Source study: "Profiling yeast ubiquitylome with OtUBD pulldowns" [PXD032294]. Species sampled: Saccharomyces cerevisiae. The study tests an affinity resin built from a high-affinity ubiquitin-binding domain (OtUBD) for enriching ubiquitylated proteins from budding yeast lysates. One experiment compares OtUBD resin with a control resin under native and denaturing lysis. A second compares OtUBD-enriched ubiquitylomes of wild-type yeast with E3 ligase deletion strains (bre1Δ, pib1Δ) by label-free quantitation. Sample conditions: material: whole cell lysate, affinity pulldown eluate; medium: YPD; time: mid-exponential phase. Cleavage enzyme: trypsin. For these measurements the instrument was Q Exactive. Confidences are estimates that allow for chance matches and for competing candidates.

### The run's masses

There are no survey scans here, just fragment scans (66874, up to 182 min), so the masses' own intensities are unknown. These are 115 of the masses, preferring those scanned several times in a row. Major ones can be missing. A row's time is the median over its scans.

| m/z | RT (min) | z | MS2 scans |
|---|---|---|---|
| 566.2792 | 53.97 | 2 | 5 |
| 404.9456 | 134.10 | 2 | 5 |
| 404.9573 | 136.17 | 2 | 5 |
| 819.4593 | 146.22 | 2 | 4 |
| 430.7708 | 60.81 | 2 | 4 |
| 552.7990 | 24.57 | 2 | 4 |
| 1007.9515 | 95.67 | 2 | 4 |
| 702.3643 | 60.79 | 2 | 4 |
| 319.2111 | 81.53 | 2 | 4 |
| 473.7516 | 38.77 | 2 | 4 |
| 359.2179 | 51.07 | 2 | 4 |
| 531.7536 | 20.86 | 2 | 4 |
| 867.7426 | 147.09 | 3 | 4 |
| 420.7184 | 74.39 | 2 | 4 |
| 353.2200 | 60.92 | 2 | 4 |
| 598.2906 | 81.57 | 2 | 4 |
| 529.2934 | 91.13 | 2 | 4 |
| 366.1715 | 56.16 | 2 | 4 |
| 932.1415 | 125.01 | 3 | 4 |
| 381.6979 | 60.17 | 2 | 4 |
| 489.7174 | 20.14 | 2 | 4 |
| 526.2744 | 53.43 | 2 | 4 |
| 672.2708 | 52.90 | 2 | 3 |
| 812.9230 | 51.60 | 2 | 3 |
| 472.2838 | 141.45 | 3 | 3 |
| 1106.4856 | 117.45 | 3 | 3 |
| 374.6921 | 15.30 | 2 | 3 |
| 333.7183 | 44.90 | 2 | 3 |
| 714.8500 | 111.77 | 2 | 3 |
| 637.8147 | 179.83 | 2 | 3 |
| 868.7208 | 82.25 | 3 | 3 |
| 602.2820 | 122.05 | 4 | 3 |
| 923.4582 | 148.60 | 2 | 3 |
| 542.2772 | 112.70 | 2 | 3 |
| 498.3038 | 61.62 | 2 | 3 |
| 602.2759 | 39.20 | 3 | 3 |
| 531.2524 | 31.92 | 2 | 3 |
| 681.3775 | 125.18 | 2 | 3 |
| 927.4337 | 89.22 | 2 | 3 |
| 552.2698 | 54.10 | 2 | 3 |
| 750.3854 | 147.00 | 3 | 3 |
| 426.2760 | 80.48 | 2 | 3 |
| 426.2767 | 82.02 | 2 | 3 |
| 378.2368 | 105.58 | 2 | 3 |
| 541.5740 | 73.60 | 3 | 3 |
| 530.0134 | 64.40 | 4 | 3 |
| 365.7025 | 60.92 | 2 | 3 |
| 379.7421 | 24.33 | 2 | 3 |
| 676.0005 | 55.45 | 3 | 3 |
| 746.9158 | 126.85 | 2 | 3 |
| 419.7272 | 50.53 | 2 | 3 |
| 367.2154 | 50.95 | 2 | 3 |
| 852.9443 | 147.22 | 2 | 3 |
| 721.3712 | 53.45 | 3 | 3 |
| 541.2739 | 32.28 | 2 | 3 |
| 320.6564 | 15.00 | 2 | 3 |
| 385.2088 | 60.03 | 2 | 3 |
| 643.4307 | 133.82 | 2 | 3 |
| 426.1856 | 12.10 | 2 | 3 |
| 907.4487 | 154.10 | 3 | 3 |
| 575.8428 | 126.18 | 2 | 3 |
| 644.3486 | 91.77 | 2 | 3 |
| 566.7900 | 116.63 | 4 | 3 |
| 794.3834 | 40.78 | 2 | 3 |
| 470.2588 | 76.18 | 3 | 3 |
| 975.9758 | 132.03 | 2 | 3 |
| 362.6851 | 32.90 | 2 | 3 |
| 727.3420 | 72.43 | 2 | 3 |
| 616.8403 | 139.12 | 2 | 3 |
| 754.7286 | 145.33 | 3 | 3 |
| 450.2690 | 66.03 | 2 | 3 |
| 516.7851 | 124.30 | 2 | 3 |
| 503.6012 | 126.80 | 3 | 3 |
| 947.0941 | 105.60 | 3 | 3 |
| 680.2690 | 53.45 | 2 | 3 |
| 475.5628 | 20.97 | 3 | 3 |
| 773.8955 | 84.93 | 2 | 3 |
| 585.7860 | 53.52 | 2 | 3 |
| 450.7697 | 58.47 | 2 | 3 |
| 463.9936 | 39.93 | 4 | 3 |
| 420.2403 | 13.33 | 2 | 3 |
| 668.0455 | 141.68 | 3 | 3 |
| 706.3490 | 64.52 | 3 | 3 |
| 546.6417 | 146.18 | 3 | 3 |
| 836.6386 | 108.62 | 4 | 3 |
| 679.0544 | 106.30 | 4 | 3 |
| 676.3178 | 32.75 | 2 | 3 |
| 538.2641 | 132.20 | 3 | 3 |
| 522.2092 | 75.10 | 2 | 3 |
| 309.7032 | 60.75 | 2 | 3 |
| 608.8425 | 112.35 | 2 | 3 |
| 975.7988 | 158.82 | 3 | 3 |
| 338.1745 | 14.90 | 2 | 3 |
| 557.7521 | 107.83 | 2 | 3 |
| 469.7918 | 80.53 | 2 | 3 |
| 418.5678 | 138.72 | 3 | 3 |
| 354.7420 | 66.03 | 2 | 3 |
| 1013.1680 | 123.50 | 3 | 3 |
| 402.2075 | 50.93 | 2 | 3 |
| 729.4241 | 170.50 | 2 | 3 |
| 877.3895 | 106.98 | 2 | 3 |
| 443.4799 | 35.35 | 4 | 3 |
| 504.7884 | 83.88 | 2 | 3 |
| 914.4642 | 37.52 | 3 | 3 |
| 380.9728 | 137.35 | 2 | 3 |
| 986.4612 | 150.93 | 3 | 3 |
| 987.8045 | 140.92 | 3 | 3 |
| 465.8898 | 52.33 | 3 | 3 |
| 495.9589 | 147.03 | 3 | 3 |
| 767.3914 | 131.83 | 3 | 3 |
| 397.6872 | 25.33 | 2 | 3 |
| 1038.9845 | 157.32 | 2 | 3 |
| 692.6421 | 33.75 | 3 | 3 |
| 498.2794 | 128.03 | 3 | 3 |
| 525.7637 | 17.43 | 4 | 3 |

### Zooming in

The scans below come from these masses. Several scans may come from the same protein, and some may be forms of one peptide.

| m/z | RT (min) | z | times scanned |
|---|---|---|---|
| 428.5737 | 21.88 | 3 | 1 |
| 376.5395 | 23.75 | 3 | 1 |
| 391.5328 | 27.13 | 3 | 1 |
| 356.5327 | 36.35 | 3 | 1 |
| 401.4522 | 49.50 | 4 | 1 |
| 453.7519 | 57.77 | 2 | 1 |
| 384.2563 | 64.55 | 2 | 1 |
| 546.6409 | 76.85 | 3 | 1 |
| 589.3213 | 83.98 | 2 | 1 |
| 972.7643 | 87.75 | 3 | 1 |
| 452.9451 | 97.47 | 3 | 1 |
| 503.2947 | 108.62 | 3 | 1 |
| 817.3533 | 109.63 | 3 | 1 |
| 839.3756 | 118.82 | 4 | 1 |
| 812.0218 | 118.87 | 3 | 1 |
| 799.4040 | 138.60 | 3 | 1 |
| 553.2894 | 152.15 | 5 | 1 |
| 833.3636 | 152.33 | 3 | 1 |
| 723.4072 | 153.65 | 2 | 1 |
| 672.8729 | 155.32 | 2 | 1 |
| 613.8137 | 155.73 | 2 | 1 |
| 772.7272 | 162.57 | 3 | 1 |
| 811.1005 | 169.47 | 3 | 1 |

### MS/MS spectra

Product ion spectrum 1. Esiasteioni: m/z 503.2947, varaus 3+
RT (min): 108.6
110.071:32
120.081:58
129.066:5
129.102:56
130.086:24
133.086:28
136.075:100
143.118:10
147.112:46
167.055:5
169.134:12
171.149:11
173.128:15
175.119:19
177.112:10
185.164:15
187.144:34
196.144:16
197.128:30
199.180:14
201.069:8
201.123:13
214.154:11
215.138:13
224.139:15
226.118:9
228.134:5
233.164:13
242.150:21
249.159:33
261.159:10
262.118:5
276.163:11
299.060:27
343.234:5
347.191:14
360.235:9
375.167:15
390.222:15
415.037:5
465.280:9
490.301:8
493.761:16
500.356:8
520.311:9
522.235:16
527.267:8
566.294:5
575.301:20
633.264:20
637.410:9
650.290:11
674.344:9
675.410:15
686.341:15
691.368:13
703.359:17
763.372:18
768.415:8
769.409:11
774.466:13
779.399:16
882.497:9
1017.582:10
Peak labels: 147.112 [y1 +K]; 675.410 [y6]; 774.466 [y7 +V]; 1017.582 [y9 +DK]; 575.301 [b10++]; 129.102 [y1-H2O]; 130.086 [y1-NH3]; 215.138 [y4-NH3++]; 566.294 [b10-H2O++]; 249.159 [a2]; 136.075 [imm Y]
Proposed peptide: LYTIDKVTQSLVK (probable, 85%)
From: Transcriptional regulatory protein SIN3 (SIN3, P22579)
Another precursor seems to contribute: KTIFSNIQDIAEK (3+), giving 343.234 [b3]; 347.191 [y3]; 490.301 [b4]; 691.368 [b6]; 703.359 [y6]

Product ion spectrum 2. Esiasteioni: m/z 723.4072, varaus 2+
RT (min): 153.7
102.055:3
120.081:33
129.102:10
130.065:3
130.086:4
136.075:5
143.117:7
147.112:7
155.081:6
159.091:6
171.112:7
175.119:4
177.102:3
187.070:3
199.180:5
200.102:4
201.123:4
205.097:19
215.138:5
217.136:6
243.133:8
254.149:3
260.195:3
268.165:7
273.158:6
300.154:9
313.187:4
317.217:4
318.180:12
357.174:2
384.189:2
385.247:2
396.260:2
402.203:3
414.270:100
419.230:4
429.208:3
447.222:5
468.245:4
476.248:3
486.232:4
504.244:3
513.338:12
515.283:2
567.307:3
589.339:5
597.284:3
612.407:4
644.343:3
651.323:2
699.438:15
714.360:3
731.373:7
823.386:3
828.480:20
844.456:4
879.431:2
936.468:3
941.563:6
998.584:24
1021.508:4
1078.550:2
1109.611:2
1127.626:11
Peak labels: none made
Proposed peptide: not identified

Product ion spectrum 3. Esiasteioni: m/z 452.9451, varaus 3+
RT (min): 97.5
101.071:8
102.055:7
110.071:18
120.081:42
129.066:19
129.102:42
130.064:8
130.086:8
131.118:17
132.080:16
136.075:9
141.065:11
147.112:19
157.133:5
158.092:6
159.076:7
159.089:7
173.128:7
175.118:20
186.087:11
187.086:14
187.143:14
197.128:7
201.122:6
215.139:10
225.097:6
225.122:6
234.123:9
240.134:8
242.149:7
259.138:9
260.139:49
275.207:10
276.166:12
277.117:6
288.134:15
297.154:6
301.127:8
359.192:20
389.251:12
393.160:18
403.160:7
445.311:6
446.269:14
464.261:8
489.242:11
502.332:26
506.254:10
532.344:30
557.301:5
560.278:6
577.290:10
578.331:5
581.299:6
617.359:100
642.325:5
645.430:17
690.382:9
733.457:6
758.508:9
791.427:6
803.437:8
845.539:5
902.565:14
Peak labels: 147.112 [y1 +K]; 275.207 [y2 +K]; 445.311 [y4 +GI]; 532.344 [y5 +S]; 645.430 [y6 +I]; 758.508 [y7 +L]; 845.539 [y8 +S]; 902.565 [y9 +G]; 242.149 [b2 +LQ]; 129.102 [y1-H2O]; 130.086 [y1-NH3]; 225.122 [b2-NH3]; 581.299 [b7-H2O]; 101.071 [imm Q]
Proposed peptide: LQGGVGSLISGIKK (secure, 99%)
From: Protein SLY1 (SLY1, P22213)

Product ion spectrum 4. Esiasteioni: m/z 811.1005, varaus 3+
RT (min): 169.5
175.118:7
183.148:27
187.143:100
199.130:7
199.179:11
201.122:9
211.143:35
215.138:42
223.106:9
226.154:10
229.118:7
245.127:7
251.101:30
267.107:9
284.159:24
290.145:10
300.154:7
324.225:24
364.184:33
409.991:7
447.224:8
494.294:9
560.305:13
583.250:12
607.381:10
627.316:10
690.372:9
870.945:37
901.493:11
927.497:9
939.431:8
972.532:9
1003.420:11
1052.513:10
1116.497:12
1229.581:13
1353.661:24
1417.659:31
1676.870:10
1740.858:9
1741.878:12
Peak labels: 175.118 [y1 +R]; 290.145 [y2 +D]; 627.316 [y5 +THV]; 1003.420 [y8 +NM(ox)D]; 1116.497 [y9 +L]; 1229.581 [y10 +I]; 1417.659 [y12 +ST]; 1740.858 [y15 +PII]; 870.945 [y15++]; 927.497 [y16++ +L]; 215.138 [b2 +TL]; 1353.661 [y12-CH4SO]; 284.159 [b3-H2O]; 447.224 [b4-H2O]; 560.305 [b5-H2O]; 187.143 [a2]; 183.148 [internal-LP-CO]; 201.122 [internal-LS]; 211.143 [internal-LP]; 223.106 [internal-SY-CO]; 251.101 [internal-SY]; 324.225 [internal-LLP]; 364.184 [internal-LSY]
Proposed peptide: TLSYLLPIISTILNM(ox)DTHVDR (secure, 99%)
From: ATP-dependent RNA helicase DBP7 (DBP7, P36120)

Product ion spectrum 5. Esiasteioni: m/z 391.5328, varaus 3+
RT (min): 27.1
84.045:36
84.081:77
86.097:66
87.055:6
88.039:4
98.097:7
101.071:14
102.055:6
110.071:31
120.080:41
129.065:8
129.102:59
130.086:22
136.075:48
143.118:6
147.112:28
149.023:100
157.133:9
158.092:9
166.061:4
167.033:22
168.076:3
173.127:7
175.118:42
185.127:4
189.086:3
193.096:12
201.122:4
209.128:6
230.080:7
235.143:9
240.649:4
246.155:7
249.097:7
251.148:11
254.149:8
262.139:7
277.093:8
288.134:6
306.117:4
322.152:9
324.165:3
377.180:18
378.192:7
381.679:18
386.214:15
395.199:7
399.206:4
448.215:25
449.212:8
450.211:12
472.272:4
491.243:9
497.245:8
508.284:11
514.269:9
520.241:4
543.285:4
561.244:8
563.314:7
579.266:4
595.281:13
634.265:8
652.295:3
Peak labels: 175.118 [y1 +R]; 322.152 [y2 +M(ox)]; 450.211 [y3 +Q]; 251.148 [b2 +LH]; 395.199 [b4 +GS]; 508.284 [b5 +L]; 158.092 [y1-NH3]; 386.214 [y3-CH4SO]; 514.269 [y4-CH4SO]; 561.244 [y4-NH3]; 84.045 [imm Q-NH3]; 86.097 [imm L/I]; 101.071 [imm Q]; 110.071 [imm H]
Proposed peptide: LHGSLSQQM(ox)R (secure, 99%)
From: ATP-dependent RNA helicase DBP7 (DBP7, P36120)

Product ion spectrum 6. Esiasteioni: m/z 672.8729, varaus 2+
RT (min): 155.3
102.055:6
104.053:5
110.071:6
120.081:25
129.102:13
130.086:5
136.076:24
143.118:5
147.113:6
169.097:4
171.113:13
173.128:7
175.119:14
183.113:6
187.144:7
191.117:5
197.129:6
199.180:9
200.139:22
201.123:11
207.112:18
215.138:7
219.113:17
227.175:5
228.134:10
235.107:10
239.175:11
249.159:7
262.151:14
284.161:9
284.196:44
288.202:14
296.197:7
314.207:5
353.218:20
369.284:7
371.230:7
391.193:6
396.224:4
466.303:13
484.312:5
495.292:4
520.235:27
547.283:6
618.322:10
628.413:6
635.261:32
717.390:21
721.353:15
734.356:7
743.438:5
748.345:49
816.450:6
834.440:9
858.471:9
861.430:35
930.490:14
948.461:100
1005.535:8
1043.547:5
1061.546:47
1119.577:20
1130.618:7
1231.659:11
Peak labels: 175.119 [y1 +R]; 262.151 [y2 +S]; 391.193 [y3 +E]; 520.235 [y4 +E]; 635.261 [y5 +D]; 748.345 [y6 +L]; 861.430 [y7 +L]; 948.461 [y8 +S]; 1061.546 [y9 +L]; 1231.659 [y11 +GI]; 171.113 [b2 +LG]; 284.196 [b3 +I]; 484.312 [b5 +LS]; 466.303 [b5-H2O]; 143.118 [a2]; 173.128 [internal-LS-CO]; 183.113 [internal-LS-H2O]; 199.180 [internal-IL-CO]; 201.123 [internal-LS]; 227.175 [internal-IL]; 296.197 [internal-ILS-H2O]; 314.207 [internal-ILS]; 371.230 [internal-GILS]; 102.055 [imm E]
Proposed peptide: LGILSLLDEESR (secure, 99%)
From: Myosin-2 (MYO2, P19524) (or a close relative)

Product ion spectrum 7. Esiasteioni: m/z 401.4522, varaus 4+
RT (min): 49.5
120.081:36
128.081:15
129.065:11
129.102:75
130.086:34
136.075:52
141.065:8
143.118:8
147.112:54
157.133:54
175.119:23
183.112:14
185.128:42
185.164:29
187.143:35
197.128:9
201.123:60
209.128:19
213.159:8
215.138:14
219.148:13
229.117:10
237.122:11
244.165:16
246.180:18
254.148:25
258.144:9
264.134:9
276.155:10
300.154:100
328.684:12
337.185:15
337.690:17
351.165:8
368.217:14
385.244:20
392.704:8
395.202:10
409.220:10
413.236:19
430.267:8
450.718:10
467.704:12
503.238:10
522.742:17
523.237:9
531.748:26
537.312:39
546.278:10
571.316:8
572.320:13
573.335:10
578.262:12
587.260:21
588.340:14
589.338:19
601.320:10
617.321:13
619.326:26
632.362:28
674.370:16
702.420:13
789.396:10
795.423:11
Peak labels: 147.112 [y1 +K]; 537.312 [y4 +SFR]; 674.370 [y5 +H]; 337.690 [y5++]; 789.396 [y6 +D]; 395.202 [y6++]; 503.238 [y8++ +SE]; 531.748 [y9++ +G]; 185.128 [b2 +LA]; 300.154 [b3 +D]; 413.236 [b4 +L]; 129.102 [y1-H2O]; 130.086 [y1-NH3]; 328.684 [y5-H2O++]; 450.718 [y7-H2O++]; 522.742 [y9-H2O++]; 523.237 [y9-NH3++]; 587.260 [y10-NH3++]; 157.133 [a2]; 385.244 [a4]; 201.123 [internal-DL-CO]; 229.117 [internal-DL]; 120.081 [imm F]
Proposed peptide: LADLQGSEDHSFRK (secure, 99%)
From: Small ribosomal subunit protein eS1B (RPS1B, P23248) (or a close relative)

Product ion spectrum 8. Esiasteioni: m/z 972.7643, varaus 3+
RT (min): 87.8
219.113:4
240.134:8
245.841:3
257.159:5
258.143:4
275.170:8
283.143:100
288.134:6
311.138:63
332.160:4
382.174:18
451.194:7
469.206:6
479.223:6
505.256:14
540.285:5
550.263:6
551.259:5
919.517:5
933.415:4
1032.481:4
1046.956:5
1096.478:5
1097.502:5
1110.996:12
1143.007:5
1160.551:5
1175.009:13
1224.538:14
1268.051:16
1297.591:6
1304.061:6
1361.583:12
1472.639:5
Peak labels: 275.170 [y2 +QK]; 505.256 [y4 +TE]; 1096.478 [y9]; 1224.538 [y10 +Q]; 1361.583 [y11 +H]; 1175.009 [y20++]; 1268.051 [y22++ +SV]; 311.138 [b2 +YF]; 382.174 [b3 +A]; 469.206 [b4 +S]; 257.159 [y2-H2O]; 258.143 [y2-NH3]; 933.415 [y8-CH4SO]; 1032.481 [y9-CH4SO]; 1297.591 [y11-CH4SO]; 1472.639 [y12-NH3]; 1143.007 [y20-CH4SO++]; 451.194 [b4-H2O]; 550.263 [b5-H2O]; 283.143 [a2]; 219.113 [internal-FA]
Proposed peptide: YFASVEEENSATVQHQVEM(ox)SETEQK (probable, 90%)
From: Myosin-2 (MYO2, P19524)

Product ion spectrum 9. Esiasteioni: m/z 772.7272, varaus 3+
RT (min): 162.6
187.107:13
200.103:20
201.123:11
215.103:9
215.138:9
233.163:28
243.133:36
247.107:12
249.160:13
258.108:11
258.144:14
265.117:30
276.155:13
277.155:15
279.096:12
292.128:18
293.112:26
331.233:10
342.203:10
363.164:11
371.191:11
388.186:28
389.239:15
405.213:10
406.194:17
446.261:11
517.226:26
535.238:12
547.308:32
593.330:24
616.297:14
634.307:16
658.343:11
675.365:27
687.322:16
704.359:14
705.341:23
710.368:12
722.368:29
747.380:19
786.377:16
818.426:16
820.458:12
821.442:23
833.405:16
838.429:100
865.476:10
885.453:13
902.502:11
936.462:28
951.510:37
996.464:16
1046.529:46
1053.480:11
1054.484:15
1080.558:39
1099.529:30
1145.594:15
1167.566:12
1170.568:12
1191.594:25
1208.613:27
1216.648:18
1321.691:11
Peak labels: 276.155 [y2 +EK]; 389.239 [y3 +I]; 593.330 [y5 +GF]; 722.368 [y6 +E]; 821.442 [y7 +V]; 936.462 [y8 +D]; 1099.529 [y9 +Y]; 1170.568 [y10 +A]; 747.380 [b6]; 818.426 [b7 +A]; 1046.529 [b9 +LD]; 1145.594 [b10 +V]; 1216.648 [b11 +A]; 258.144 [y2-H2O]; 704.359 [y6-H2O]; 705.341 [y6-NH3]; 233.163 [a2]
Proposed peptide: FIVSHYALDVAYDVEGFIEK via the M+1 peak (secure, 99%)
From: Myosin-2 (MYO2, P19524)

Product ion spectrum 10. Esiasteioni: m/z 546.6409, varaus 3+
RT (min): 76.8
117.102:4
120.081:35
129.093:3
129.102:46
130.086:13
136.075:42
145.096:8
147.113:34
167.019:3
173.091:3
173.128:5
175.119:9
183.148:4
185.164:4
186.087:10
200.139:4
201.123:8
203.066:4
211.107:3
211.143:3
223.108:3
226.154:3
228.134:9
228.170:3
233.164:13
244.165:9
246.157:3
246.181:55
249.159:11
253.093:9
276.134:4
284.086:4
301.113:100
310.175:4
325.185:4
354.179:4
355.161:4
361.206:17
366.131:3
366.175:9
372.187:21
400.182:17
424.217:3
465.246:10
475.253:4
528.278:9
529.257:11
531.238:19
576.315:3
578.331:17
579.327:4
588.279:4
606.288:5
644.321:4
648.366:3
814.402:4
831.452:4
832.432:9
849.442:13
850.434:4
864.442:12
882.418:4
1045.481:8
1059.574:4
Peak labels: 147.113 [y1 +K]; 244.165 [y2 +P]; 648.366 [y5 +EKF]; 849.442 [y7 +NS]; 1059.574 [y9 +PI]; 465.246 [b4]; 578.331 [b5 +I]; 129.102 [y1-H2O]; 130.086 [y1-NH3]; 226.154 [y2-H2O]; 832.432 [y7-NH3]; 185.164 [a2]; 325.185 [internal-PIN]; 366.175 [internal-HDI]; 120.081 [imm F]
Proposed peptide: IVHDIPINSEKFPK via the M+1 peak (probable, 90%)
From: ATP-dependent RNA helicase DBP7 (DBP7, P36120)

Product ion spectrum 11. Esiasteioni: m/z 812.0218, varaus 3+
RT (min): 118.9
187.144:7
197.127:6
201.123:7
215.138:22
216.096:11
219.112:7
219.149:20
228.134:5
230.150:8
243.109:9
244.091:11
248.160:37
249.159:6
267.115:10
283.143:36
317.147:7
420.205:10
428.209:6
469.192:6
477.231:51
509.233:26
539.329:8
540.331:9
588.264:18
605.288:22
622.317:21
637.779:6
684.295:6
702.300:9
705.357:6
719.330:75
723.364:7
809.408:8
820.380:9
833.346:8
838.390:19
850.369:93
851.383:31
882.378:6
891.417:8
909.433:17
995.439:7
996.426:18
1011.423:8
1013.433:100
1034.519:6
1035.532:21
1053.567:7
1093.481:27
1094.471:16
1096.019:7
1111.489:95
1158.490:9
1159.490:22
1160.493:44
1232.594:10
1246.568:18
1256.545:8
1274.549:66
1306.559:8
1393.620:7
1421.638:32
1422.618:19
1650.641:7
Peak labels: 248.160 [y2 +TK]; 420.205 [y4 +GD]; 477.231 [y5 +G]; 605.288 [y6 +Q]; 719.330 [y7 +N]; 850.369 [y8 +M]; 1013.433 [y9 +Y]; 1160.493 [y10 +F]; 509.233 [b4]; 622.317 [b5 +L]; 723.364 [b6 +T]; 838.390 [b7 +D]; 909.433 [b8 +A]; 1111.489 [b10 +SD]; 1274.549 [b11 +Y]; 637.779 [b11++]; 230.150 [y2-H2O]; 588.264 [y6-NH3]; 702.300 [y7-NH3]; 833.346 [y8-NH3]; 705.357 [b6-H2O]; 820.380 [b7-H2O]; 891.417 [b8-H2O]; 1093.481 [b10-H2O]; 1256.545 [b11-H2O]; 187.144 [internal-LT-CO]; 197.127 [internal-LT-H2O]; 215.138 [internal-LT]; 243.109 [internal-NQ]
Proposed peptide: EELHLTDASDYFYMNQGGDTK (secure, 99%)
From: Myosin-2 (MYO2, P19524)

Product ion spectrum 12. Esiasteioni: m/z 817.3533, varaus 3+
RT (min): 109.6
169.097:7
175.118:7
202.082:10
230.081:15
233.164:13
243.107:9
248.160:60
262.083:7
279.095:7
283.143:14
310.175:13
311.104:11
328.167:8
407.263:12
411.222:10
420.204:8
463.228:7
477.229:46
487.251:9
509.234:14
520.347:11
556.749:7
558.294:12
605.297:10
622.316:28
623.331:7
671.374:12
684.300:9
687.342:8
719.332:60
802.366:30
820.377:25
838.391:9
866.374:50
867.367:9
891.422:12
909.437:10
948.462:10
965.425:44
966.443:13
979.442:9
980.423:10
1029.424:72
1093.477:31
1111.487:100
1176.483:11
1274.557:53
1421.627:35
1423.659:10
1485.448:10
Relative to scan 11, this peptide measures about 15.99 Da heavier. The peaks in common include scan 11's b8, b10, b11, y2, y4, y5, y6 and y7. Shifted by that mass: scan 11's y8 to 866.374, y9 to 1029.424, y10 to 1176.483.
Peak labels: 248.160 [y2 +TK]; 420.204 [y4 +GD]; 477.229 [y5 +G]; 605.297 [y6 +Q]; 719.332 [y7 +N]; 866.374 [y8 +M(ox)]; 1029.424 [y9 +Y]; 1176.483 [y10 +F]; 509.234 [b4]; 622.316 [b5 +L]; 838.391 [b7 +TD]; 909.437 [b8 +A]; 1111.487 [b10 +SD]; 1274.557 [b11 +Y]; 1421.627 [b12 +F]; 802.366 [y8-CH4SO]; 965.425 [y9-CH4SO]; 820.377 [b7-H2O]; 891.422 [b8-H2O]; 1093.477 [b10-H2O]; 243.107 [internal-NQ]; 262.083 [internal-M(ox)N]; 279.095 [internal-DY]; 311.104 [internal-YM(ox)]
Proposed peptide: EELHLTDASDYFYM(ox)NQGGDTK (secure, 99%)
From: Myosin-2 (MYO2, P19524)

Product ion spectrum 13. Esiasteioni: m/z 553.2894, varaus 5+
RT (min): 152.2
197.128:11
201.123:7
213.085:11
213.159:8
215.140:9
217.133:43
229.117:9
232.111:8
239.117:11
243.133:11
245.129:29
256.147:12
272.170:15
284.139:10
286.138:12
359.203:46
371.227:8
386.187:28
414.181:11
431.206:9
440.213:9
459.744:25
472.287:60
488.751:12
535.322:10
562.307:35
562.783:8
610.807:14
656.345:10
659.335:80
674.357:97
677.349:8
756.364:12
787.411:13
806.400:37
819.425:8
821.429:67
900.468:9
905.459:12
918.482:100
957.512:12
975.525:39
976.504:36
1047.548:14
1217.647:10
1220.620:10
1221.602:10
Peak labels: 677.349 [y5]; 806.400 [y6 +E]; 905.459 [y7 +V]; 976.504 [y8 +A]; 488.751 [y8++]; 1220.620 [y10 +PF]; 610.807 [y10++]; 659.335 [y11++ +P]; 286.138 [b3 +GLD]; 975.525 [b10]; 1217.647 [b12 +IE]; 957.512 [b10-H2O]
Proposed peptide: GLDLPHVGSVIELDPPFAVEDHLHR (probable, 90%)
From: ATP-dependent RNA helicase DBP7 (DBP7, P36120)

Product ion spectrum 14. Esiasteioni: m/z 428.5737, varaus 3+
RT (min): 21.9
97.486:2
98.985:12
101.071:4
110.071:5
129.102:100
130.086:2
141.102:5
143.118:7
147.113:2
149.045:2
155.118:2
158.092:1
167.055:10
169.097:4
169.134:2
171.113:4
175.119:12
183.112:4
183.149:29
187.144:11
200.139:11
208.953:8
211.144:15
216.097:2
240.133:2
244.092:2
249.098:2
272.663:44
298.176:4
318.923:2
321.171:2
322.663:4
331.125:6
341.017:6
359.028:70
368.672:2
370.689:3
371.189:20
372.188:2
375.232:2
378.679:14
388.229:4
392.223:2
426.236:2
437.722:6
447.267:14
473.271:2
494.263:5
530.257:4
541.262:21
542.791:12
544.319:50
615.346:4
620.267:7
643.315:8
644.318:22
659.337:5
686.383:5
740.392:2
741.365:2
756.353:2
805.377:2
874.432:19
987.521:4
Peak labels: 175.119 [y1 +R]; 447.267 [y4 +GSK]; 544.319 [y5 +P]; 272.663 [y5++]; 874.432 [y8 +SQD]; 437.722 [y8++]; 987.521 [y9 +L]; 494.263 [y9++]; 542.791 [y10++ +P]; 200.139 [b2 +AK]; 740.392 [b7]; 158.092 [y1-NH3]; 321.171 [y6-H2O++]; 183.112 [b2-NH3]; 298.176 [internal-PLS]; 331.125 [internal-SQD]; 426.236 [internal-PLSQ]; 541.262 [internal-PLSQD]; 101.071 [imm Q]
Proposed peptide: AKPLSQDPGSKR (secure, 99%)
From: tRNA (guanine-N(7)-)-methyltransferase (TRM8, Q12009)

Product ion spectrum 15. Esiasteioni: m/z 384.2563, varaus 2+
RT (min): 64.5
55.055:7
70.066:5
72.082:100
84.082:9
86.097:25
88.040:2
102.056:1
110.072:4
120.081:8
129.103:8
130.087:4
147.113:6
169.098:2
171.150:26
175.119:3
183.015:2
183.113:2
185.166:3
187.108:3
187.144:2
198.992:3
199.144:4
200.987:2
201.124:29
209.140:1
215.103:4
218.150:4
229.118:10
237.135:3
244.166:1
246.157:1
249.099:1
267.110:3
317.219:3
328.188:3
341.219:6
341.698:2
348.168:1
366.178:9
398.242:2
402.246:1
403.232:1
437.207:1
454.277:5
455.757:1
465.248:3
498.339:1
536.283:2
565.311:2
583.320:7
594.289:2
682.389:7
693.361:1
Peak labels: 147.113 [y1 +K]; 244.166 [y2 +P]; 341.219 [y3 +P]; 129.103 [y1-H2O]; 130.087 [y1-NH3]; 187.144 [a2]; 70.066 [imm P]; 72.082 [imm V]; 84.082 [imm K-NH3]; 86.097 [imm L/I]
Proposed peptide: ITIVPPK (probable, 90%)
From: ATP-dependent RNA helicase DBP7 (DBP7, P36120)

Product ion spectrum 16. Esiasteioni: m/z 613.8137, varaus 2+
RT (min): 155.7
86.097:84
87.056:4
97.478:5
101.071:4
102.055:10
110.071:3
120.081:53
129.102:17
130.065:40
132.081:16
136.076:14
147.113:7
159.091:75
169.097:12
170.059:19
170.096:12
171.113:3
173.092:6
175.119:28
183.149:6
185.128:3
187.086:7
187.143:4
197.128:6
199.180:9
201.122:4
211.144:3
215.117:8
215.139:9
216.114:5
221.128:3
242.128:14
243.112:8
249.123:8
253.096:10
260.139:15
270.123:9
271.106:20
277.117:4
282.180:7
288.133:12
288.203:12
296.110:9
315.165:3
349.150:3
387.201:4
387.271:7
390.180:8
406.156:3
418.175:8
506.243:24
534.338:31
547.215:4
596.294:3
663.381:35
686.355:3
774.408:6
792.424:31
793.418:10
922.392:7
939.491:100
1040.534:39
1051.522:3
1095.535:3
Peak labels: 175.119 [y1 +R]; 288.203 [y2 +L]; 387.271 [y3 +V]; 534.338 [y4 +F]; 663.381 [y5 +E]; 792.424 [y6 +E]; 939.491 [y7 +F]; 1040.534 [y8 +T]; 288.133 [b2 +WT]; 774.408 [y6-H2O]; 270.123 [b2-H2O]; 260.139 [a2]; 221.128 [internal-TF-CO]; 249.123 [internal-TF]; 277.117 [internal-FE]; 86.097 [imm L/I]; 102.055 [imm E]; 120.081 [imm F]; 159.091 [imm W]
Proposed peptide: WTFEEFVLR (secure, 99%)
From: Myosin-2 (MYO2, P19524)

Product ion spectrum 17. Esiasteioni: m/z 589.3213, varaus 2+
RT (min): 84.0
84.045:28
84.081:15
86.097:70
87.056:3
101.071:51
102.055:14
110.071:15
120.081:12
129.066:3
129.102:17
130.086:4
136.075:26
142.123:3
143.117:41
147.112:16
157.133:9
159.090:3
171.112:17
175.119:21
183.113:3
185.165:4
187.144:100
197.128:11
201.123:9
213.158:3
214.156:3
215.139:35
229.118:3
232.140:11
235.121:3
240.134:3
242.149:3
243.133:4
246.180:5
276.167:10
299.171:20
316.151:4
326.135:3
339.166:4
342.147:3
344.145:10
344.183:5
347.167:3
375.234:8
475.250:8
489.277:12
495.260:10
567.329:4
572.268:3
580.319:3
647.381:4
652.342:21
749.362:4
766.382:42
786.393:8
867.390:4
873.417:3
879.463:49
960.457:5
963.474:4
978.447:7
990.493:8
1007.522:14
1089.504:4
Peak labels: 175.119 [y1 +R]; 276.167 [y2 +T]; 375.234 [y3 +V]; 489.277 [y4 +N]; 652.342 [y5 +Y]; 766.382 [y6 +N]; 879.463 [y7 +L]; 1007.522 [y8 +Q]; 171.112 [b2 +GL]; 299.171 [b3 +Q]; 749.362 [y6-NH3]; 990.493 [y8-NH3]; 495.260 [y8-H2O++]; 143.117 [a2]; 580.319 [precursor-H2O++]; 183.113 [internal-VT-H2O]; 201.123 [internal-VT]; 214.156 [internal-LQ-CO]; 242.149 [internal-LQ]; 84.045 [imm Q-NH3]; 86.097 [imm L/I]; 87.056 [imm N]; 101.071 [imm Q]; 136.075 [imm Y]
Proposed peptide: GLQLNYNVTR (secure, 99%)
From: Myosin-2 (MYO2, P19524)

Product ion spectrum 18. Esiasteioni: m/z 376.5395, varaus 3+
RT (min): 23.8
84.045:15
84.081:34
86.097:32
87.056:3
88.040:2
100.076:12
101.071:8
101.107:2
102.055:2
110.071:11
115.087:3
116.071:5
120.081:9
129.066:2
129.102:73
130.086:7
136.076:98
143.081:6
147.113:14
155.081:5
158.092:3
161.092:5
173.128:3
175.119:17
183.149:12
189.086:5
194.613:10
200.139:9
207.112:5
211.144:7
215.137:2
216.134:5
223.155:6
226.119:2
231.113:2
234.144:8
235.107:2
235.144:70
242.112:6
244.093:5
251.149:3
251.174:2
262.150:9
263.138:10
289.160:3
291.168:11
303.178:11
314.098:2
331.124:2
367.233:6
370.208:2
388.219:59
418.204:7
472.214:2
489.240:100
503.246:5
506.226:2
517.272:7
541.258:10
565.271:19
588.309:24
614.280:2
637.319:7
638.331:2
Compared with scan 14, this peptide measures about 156.10 Da lighter. Shared peaks include that scan's b2. Moved by the same mass, divided by the ion's charge: scan 14's y4 to 291.168 (y3 here), y5 to 388.219 (y4 here), y5++ to 194.613 (y4++ here).
Peak labels: 147.113 [y1 +K]; 234.144 [y2 +S]; 291.168 [y3 +G]; 388.219 [y4 +P]; 194.613 [y4++]; 503.246 [y5 +D]; 200.139 [b2 +AK]; 129.102 [y1-H2O]; 130.086 [y1-NH3]; 216.134 [y2-H2O]; 370.208 [y4-H2O]; 614.280 [y6-NH3]; 84.045 [imm Q-NH3]; 84.081 [imm K-NH3]; 86.097 [imm L/I]; 88.040 [imm D]; 101.071 [imm Q]; 101.107 [imm K]
Proposed peptide: AKPLSQDPGSK (secure, 99%)
From: tRNA (guanine-N(7)-)-methyltransferase (TRM8, Q12009)
Another precursor seems to contribute: YVGEGAR (2+), giving 175.119 [y1]; 263.138 [b2]; 303.178 [y3]; 489.240 [y5]; 506.226 [b5]; 588.309 [y6]

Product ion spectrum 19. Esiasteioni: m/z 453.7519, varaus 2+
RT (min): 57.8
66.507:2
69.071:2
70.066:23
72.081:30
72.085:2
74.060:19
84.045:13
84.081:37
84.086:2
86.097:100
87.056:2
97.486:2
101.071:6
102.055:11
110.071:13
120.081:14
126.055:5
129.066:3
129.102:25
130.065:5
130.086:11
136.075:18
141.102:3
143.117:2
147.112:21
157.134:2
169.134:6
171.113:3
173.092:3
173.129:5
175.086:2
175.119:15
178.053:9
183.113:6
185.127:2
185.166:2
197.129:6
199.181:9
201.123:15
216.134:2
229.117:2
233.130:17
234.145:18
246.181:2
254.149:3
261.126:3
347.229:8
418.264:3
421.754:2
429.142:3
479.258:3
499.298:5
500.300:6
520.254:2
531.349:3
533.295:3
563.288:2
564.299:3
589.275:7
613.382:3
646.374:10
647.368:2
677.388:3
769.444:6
Peak labels: 147.112 [y1 +K]; 246.181 [y2 +V]; 347.229 [y3 +T]; 418.264 [y4 +A]; 533.295 [y5 +D]; 646.374 [y6 +L]; 261.126 [b2 +M(ox)I]; 129.102 [y1-H2O]; 130.086 [y1-NH3]; 201.123 [y4-NH3++]; 197.129 [b2-CH4SO]; 233.130 [a2]; 421.754 [precursor-CH4SO++]; 72.081 [imm V]; 74.060 [imm T]; 84.081 [imm K-NH3]; 86.097 [imm L/I]
Proposed peptide: M(ox)ILDATVK (secure, 99%)
From: Myosin-2 (MYO2, P19524)

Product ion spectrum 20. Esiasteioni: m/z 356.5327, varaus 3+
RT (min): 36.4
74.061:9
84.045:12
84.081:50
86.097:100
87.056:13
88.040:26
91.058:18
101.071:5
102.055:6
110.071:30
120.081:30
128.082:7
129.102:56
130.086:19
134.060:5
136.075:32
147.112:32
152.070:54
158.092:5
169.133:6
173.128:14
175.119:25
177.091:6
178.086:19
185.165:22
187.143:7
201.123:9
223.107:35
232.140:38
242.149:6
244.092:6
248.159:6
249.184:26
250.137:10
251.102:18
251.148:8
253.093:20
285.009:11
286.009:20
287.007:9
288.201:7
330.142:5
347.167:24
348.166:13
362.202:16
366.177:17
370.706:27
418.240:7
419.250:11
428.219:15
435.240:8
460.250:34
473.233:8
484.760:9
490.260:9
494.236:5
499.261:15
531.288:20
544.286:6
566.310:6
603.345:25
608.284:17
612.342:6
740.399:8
Peak labels: 147.112 [y1 +K]; 74.061 [y1++]; 248.159 [y2 +T]; 362.202 [y3 +N]; 490.260 [y4 +Q]; 603.345 [y5 +L]; 740.399 [y6 +H]; 370.706 [y6++]; 428.219 [y7++ +D]; 484.760 [y8++ +L]; 129.102 [y1-H2O]; 130.086 [y1-NH3]; 473.233 [y4-NH3]; 185.165 [a2]; 366.177 [internal-LDH]; 494.236 [internal-DHLQ]; 84.045 [imm Q-NH3]; 84.081 [imm K-NH3]; 86.097 [imm L/I]; 87.056 [imm N]; 88.040 [imm D]; 101.071 [imm Q]; 110.071 [imm H]
Proposed peptide: VLDHLQNTK (secure, 99%)
From: ATP-dependent RNA helicase DBP7 (DBP7, P36120)

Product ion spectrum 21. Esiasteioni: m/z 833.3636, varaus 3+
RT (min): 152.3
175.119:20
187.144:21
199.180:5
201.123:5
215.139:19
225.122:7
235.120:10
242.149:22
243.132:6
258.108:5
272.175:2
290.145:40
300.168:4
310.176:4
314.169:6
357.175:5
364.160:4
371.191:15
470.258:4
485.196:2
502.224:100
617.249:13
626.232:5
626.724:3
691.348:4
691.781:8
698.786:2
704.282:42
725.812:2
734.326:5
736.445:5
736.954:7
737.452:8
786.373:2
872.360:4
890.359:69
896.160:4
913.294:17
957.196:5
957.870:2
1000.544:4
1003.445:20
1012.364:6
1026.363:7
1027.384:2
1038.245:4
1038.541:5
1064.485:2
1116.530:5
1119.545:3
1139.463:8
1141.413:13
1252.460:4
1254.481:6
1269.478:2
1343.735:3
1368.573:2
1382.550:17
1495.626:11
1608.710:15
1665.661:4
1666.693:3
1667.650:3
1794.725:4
Peak labels: 175.119 [y1 +R]; 290.145 [y2 +D]; 502.224 [y4 +PD]; 617.249 [y5 +D]; 704.282 [y6 +S]; 890.359 [y7 +W]; 1003.445 [y8 +L]; 1116.530 [y9 +L]; 1665.661 [y14]; 242.149 [b2 +IQ]; 371.191 [b3 +E]; 470.258 [b4 +V]; 1382.550 [b12]; 691.781 [b12++]; 1495.626 [b13 +L]; 1608.710 [b14 +L]; 485.196 [y4-NH3]; 957.870 [y16-NH3++]; 225.122 [b2-NH3]; 235.120 [internal-PH]; 258.108 [internal-QE]; 272.175 [internal-LW-CO]; 300.168 [internal-LW]; 357.175 [internal-QEV]; 364.160 [internal-PHE]
Proposed peptide: IQEVPHEGPMC(mmts)DLLWSDPDDR (secure, 99%)
From: Serine/threonine-protein phosphatase PP2A-1 catalytic subunit (PPH21, P23594) (or a close relative)

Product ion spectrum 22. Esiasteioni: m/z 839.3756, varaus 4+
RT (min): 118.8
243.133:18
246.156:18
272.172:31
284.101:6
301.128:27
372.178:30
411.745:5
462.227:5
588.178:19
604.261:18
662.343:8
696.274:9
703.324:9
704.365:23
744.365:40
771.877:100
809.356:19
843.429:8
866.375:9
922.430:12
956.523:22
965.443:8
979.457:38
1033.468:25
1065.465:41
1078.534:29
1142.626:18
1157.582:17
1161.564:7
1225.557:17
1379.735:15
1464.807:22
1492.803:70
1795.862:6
Peak labels: none made
Proposed peptide: unassigned

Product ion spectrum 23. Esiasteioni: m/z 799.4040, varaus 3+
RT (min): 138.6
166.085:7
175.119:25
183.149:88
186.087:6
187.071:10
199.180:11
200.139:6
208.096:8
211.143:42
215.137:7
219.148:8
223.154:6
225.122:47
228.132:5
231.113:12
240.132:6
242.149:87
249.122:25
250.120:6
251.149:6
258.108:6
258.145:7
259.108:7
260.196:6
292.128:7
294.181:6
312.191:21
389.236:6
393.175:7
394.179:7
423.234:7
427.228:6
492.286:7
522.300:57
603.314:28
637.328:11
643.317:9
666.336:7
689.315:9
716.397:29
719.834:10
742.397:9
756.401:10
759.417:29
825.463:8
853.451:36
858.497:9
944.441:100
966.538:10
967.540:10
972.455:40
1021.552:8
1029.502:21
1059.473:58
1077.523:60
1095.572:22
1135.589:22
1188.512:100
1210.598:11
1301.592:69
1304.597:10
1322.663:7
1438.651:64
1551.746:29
Peak labels: 175.119 [y1 +R]; 423.234 [y3 +FT]; 522.300 [y4 +V]; 637.328 [y5 +D]; 944.441 [y8 +GSY]; 1059.473 [y9 +N(deam)]; 1188.512 [y10 +E]; 1301.592 [y11 +I]; 1438.651 [y12 +H]; 719.834 [y12++]; 1551.746 [y13 +L]; 972.455 [y16++ +TYQ]; 1077.523 [y18++ +PI]; 242.149 [b2 +IQ]; 716.397 [b6]; 225.122 [b2-NH3]; 183.149 [internal-PI-CO]; 211.143 [internal-PI]; 215.137 [internal-IT]; 223.154 [internal-LH-CO]; 231.113 [internal-FT-H2O]; 249.122 [internal-FT]; 251.149 [internal-LH]; 292.128 [internal-YQ]; 294.181 [internal-PIT-H2O]; 312.191 [internal-PIT]; 393.175 [internal-TYQ]; 603.314 [internal-PITYQ]
Proposed peptide: IQPITYQLHIEN(deam)GSYDVFTR via the M+1 peak (probable, 90%)
From: Transcriptional regulatory protein SIN3 (SIN3, P22579)

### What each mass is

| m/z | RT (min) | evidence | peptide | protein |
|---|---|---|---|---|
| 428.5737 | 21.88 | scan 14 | AKPLSQDPGSKR | TRM8 |
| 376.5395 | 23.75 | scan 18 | AKPLSQDPGSK | TRM8 |
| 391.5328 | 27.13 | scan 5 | LHGSLSQQM(ox)R | DBP7 |
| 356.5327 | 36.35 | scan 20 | VLDHLQNTK | DBP7 |
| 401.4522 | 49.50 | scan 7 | LADLQGSEDHSFRK | RPS1B (or a close relative) |
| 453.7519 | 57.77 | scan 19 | M(ox)ILDATVK | MYO2 |
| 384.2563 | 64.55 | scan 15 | ITIVPPK | DBP7 |
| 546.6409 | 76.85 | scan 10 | IVHDIPINSEKFPK via the M+1 peak | DBP7 |
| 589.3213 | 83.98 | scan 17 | GLQLNYNVTR | MYO2 |
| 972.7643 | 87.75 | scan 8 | YFASVEEENSATVQHQVEM(ox)SETEQK | MYO2 |
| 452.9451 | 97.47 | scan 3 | LQGGVGSLISGIKK | SLY1 |
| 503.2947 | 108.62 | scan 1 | LYTIDKVTQSLVK | SIN3 |
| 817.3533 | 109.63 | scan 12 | EELHLTDASDYFYM(ox)NQGGDTK | MYO2 |
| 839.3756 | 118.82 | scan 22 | not assigned | - |
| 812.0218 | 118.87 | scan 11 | EELHLTDASDYFYMNQGGDTK | MYO2 |
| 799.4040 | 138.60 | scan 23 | IQPITYQLHIEN(deam)GSYDVFTR via the M+1 peak | SIN3 |
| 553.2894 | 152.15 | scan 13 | GLDLPHVGSVIELDPPFAVEDHLHR | DBP7 |
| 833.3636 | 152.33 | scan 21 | IQEVPHEGPMC(mmts)DLLWSDPDDR | PPH21 (or a close relative) |
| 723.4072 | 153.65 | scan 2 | not assigned | - |
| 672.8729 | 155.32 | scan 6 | LGILSLLDEESR | MYO2 (or a close relative) |
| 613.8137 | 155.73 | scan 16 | WTFEEFVLR | MYO2 |
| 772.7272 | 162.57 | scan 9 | FIVSHYALDVAYDVEGFIEK via the M+1 peak | MYO2 |
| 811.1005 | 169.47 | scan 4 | TLSYLLPIISTILNM(ox)DTHVDR | DBP7 |

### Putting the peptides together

- Scans 1 and 23: 2 peptides of Transcriptional regulatory protein SIN3 (SIN3, P22579). These scans cover residues 1239-1251 and 1393-1412 of its 1536 residues.
- Scans 4, 5, 10, 13, 15 and 20: 6 peptides of ATP-dependent RNA helicase DBP7 (DBP7, P36120). These scans cover residues 198-218, 283-291, 327-340, 394-400, 487-496 and 526-550 of its 742 residues.
- Scans 6, 8, 9, 11, 12, 16, 17 and 19: 7 peptides of Myosin-2 (MYO2, P19524). These scans cover residues 180-204, 284-304, 514-525, 561-580, 709-717, 747-754 and 1410-1419 of its 1574 residues. 1 of the peptides could also come from a close relative.
- Scans 14 and 18: 2 peptides of tRNA (guanine-N(7)-)-methyltransferase (TRM8, Q12009). These scans cover residues 3-14 of its 286 residues.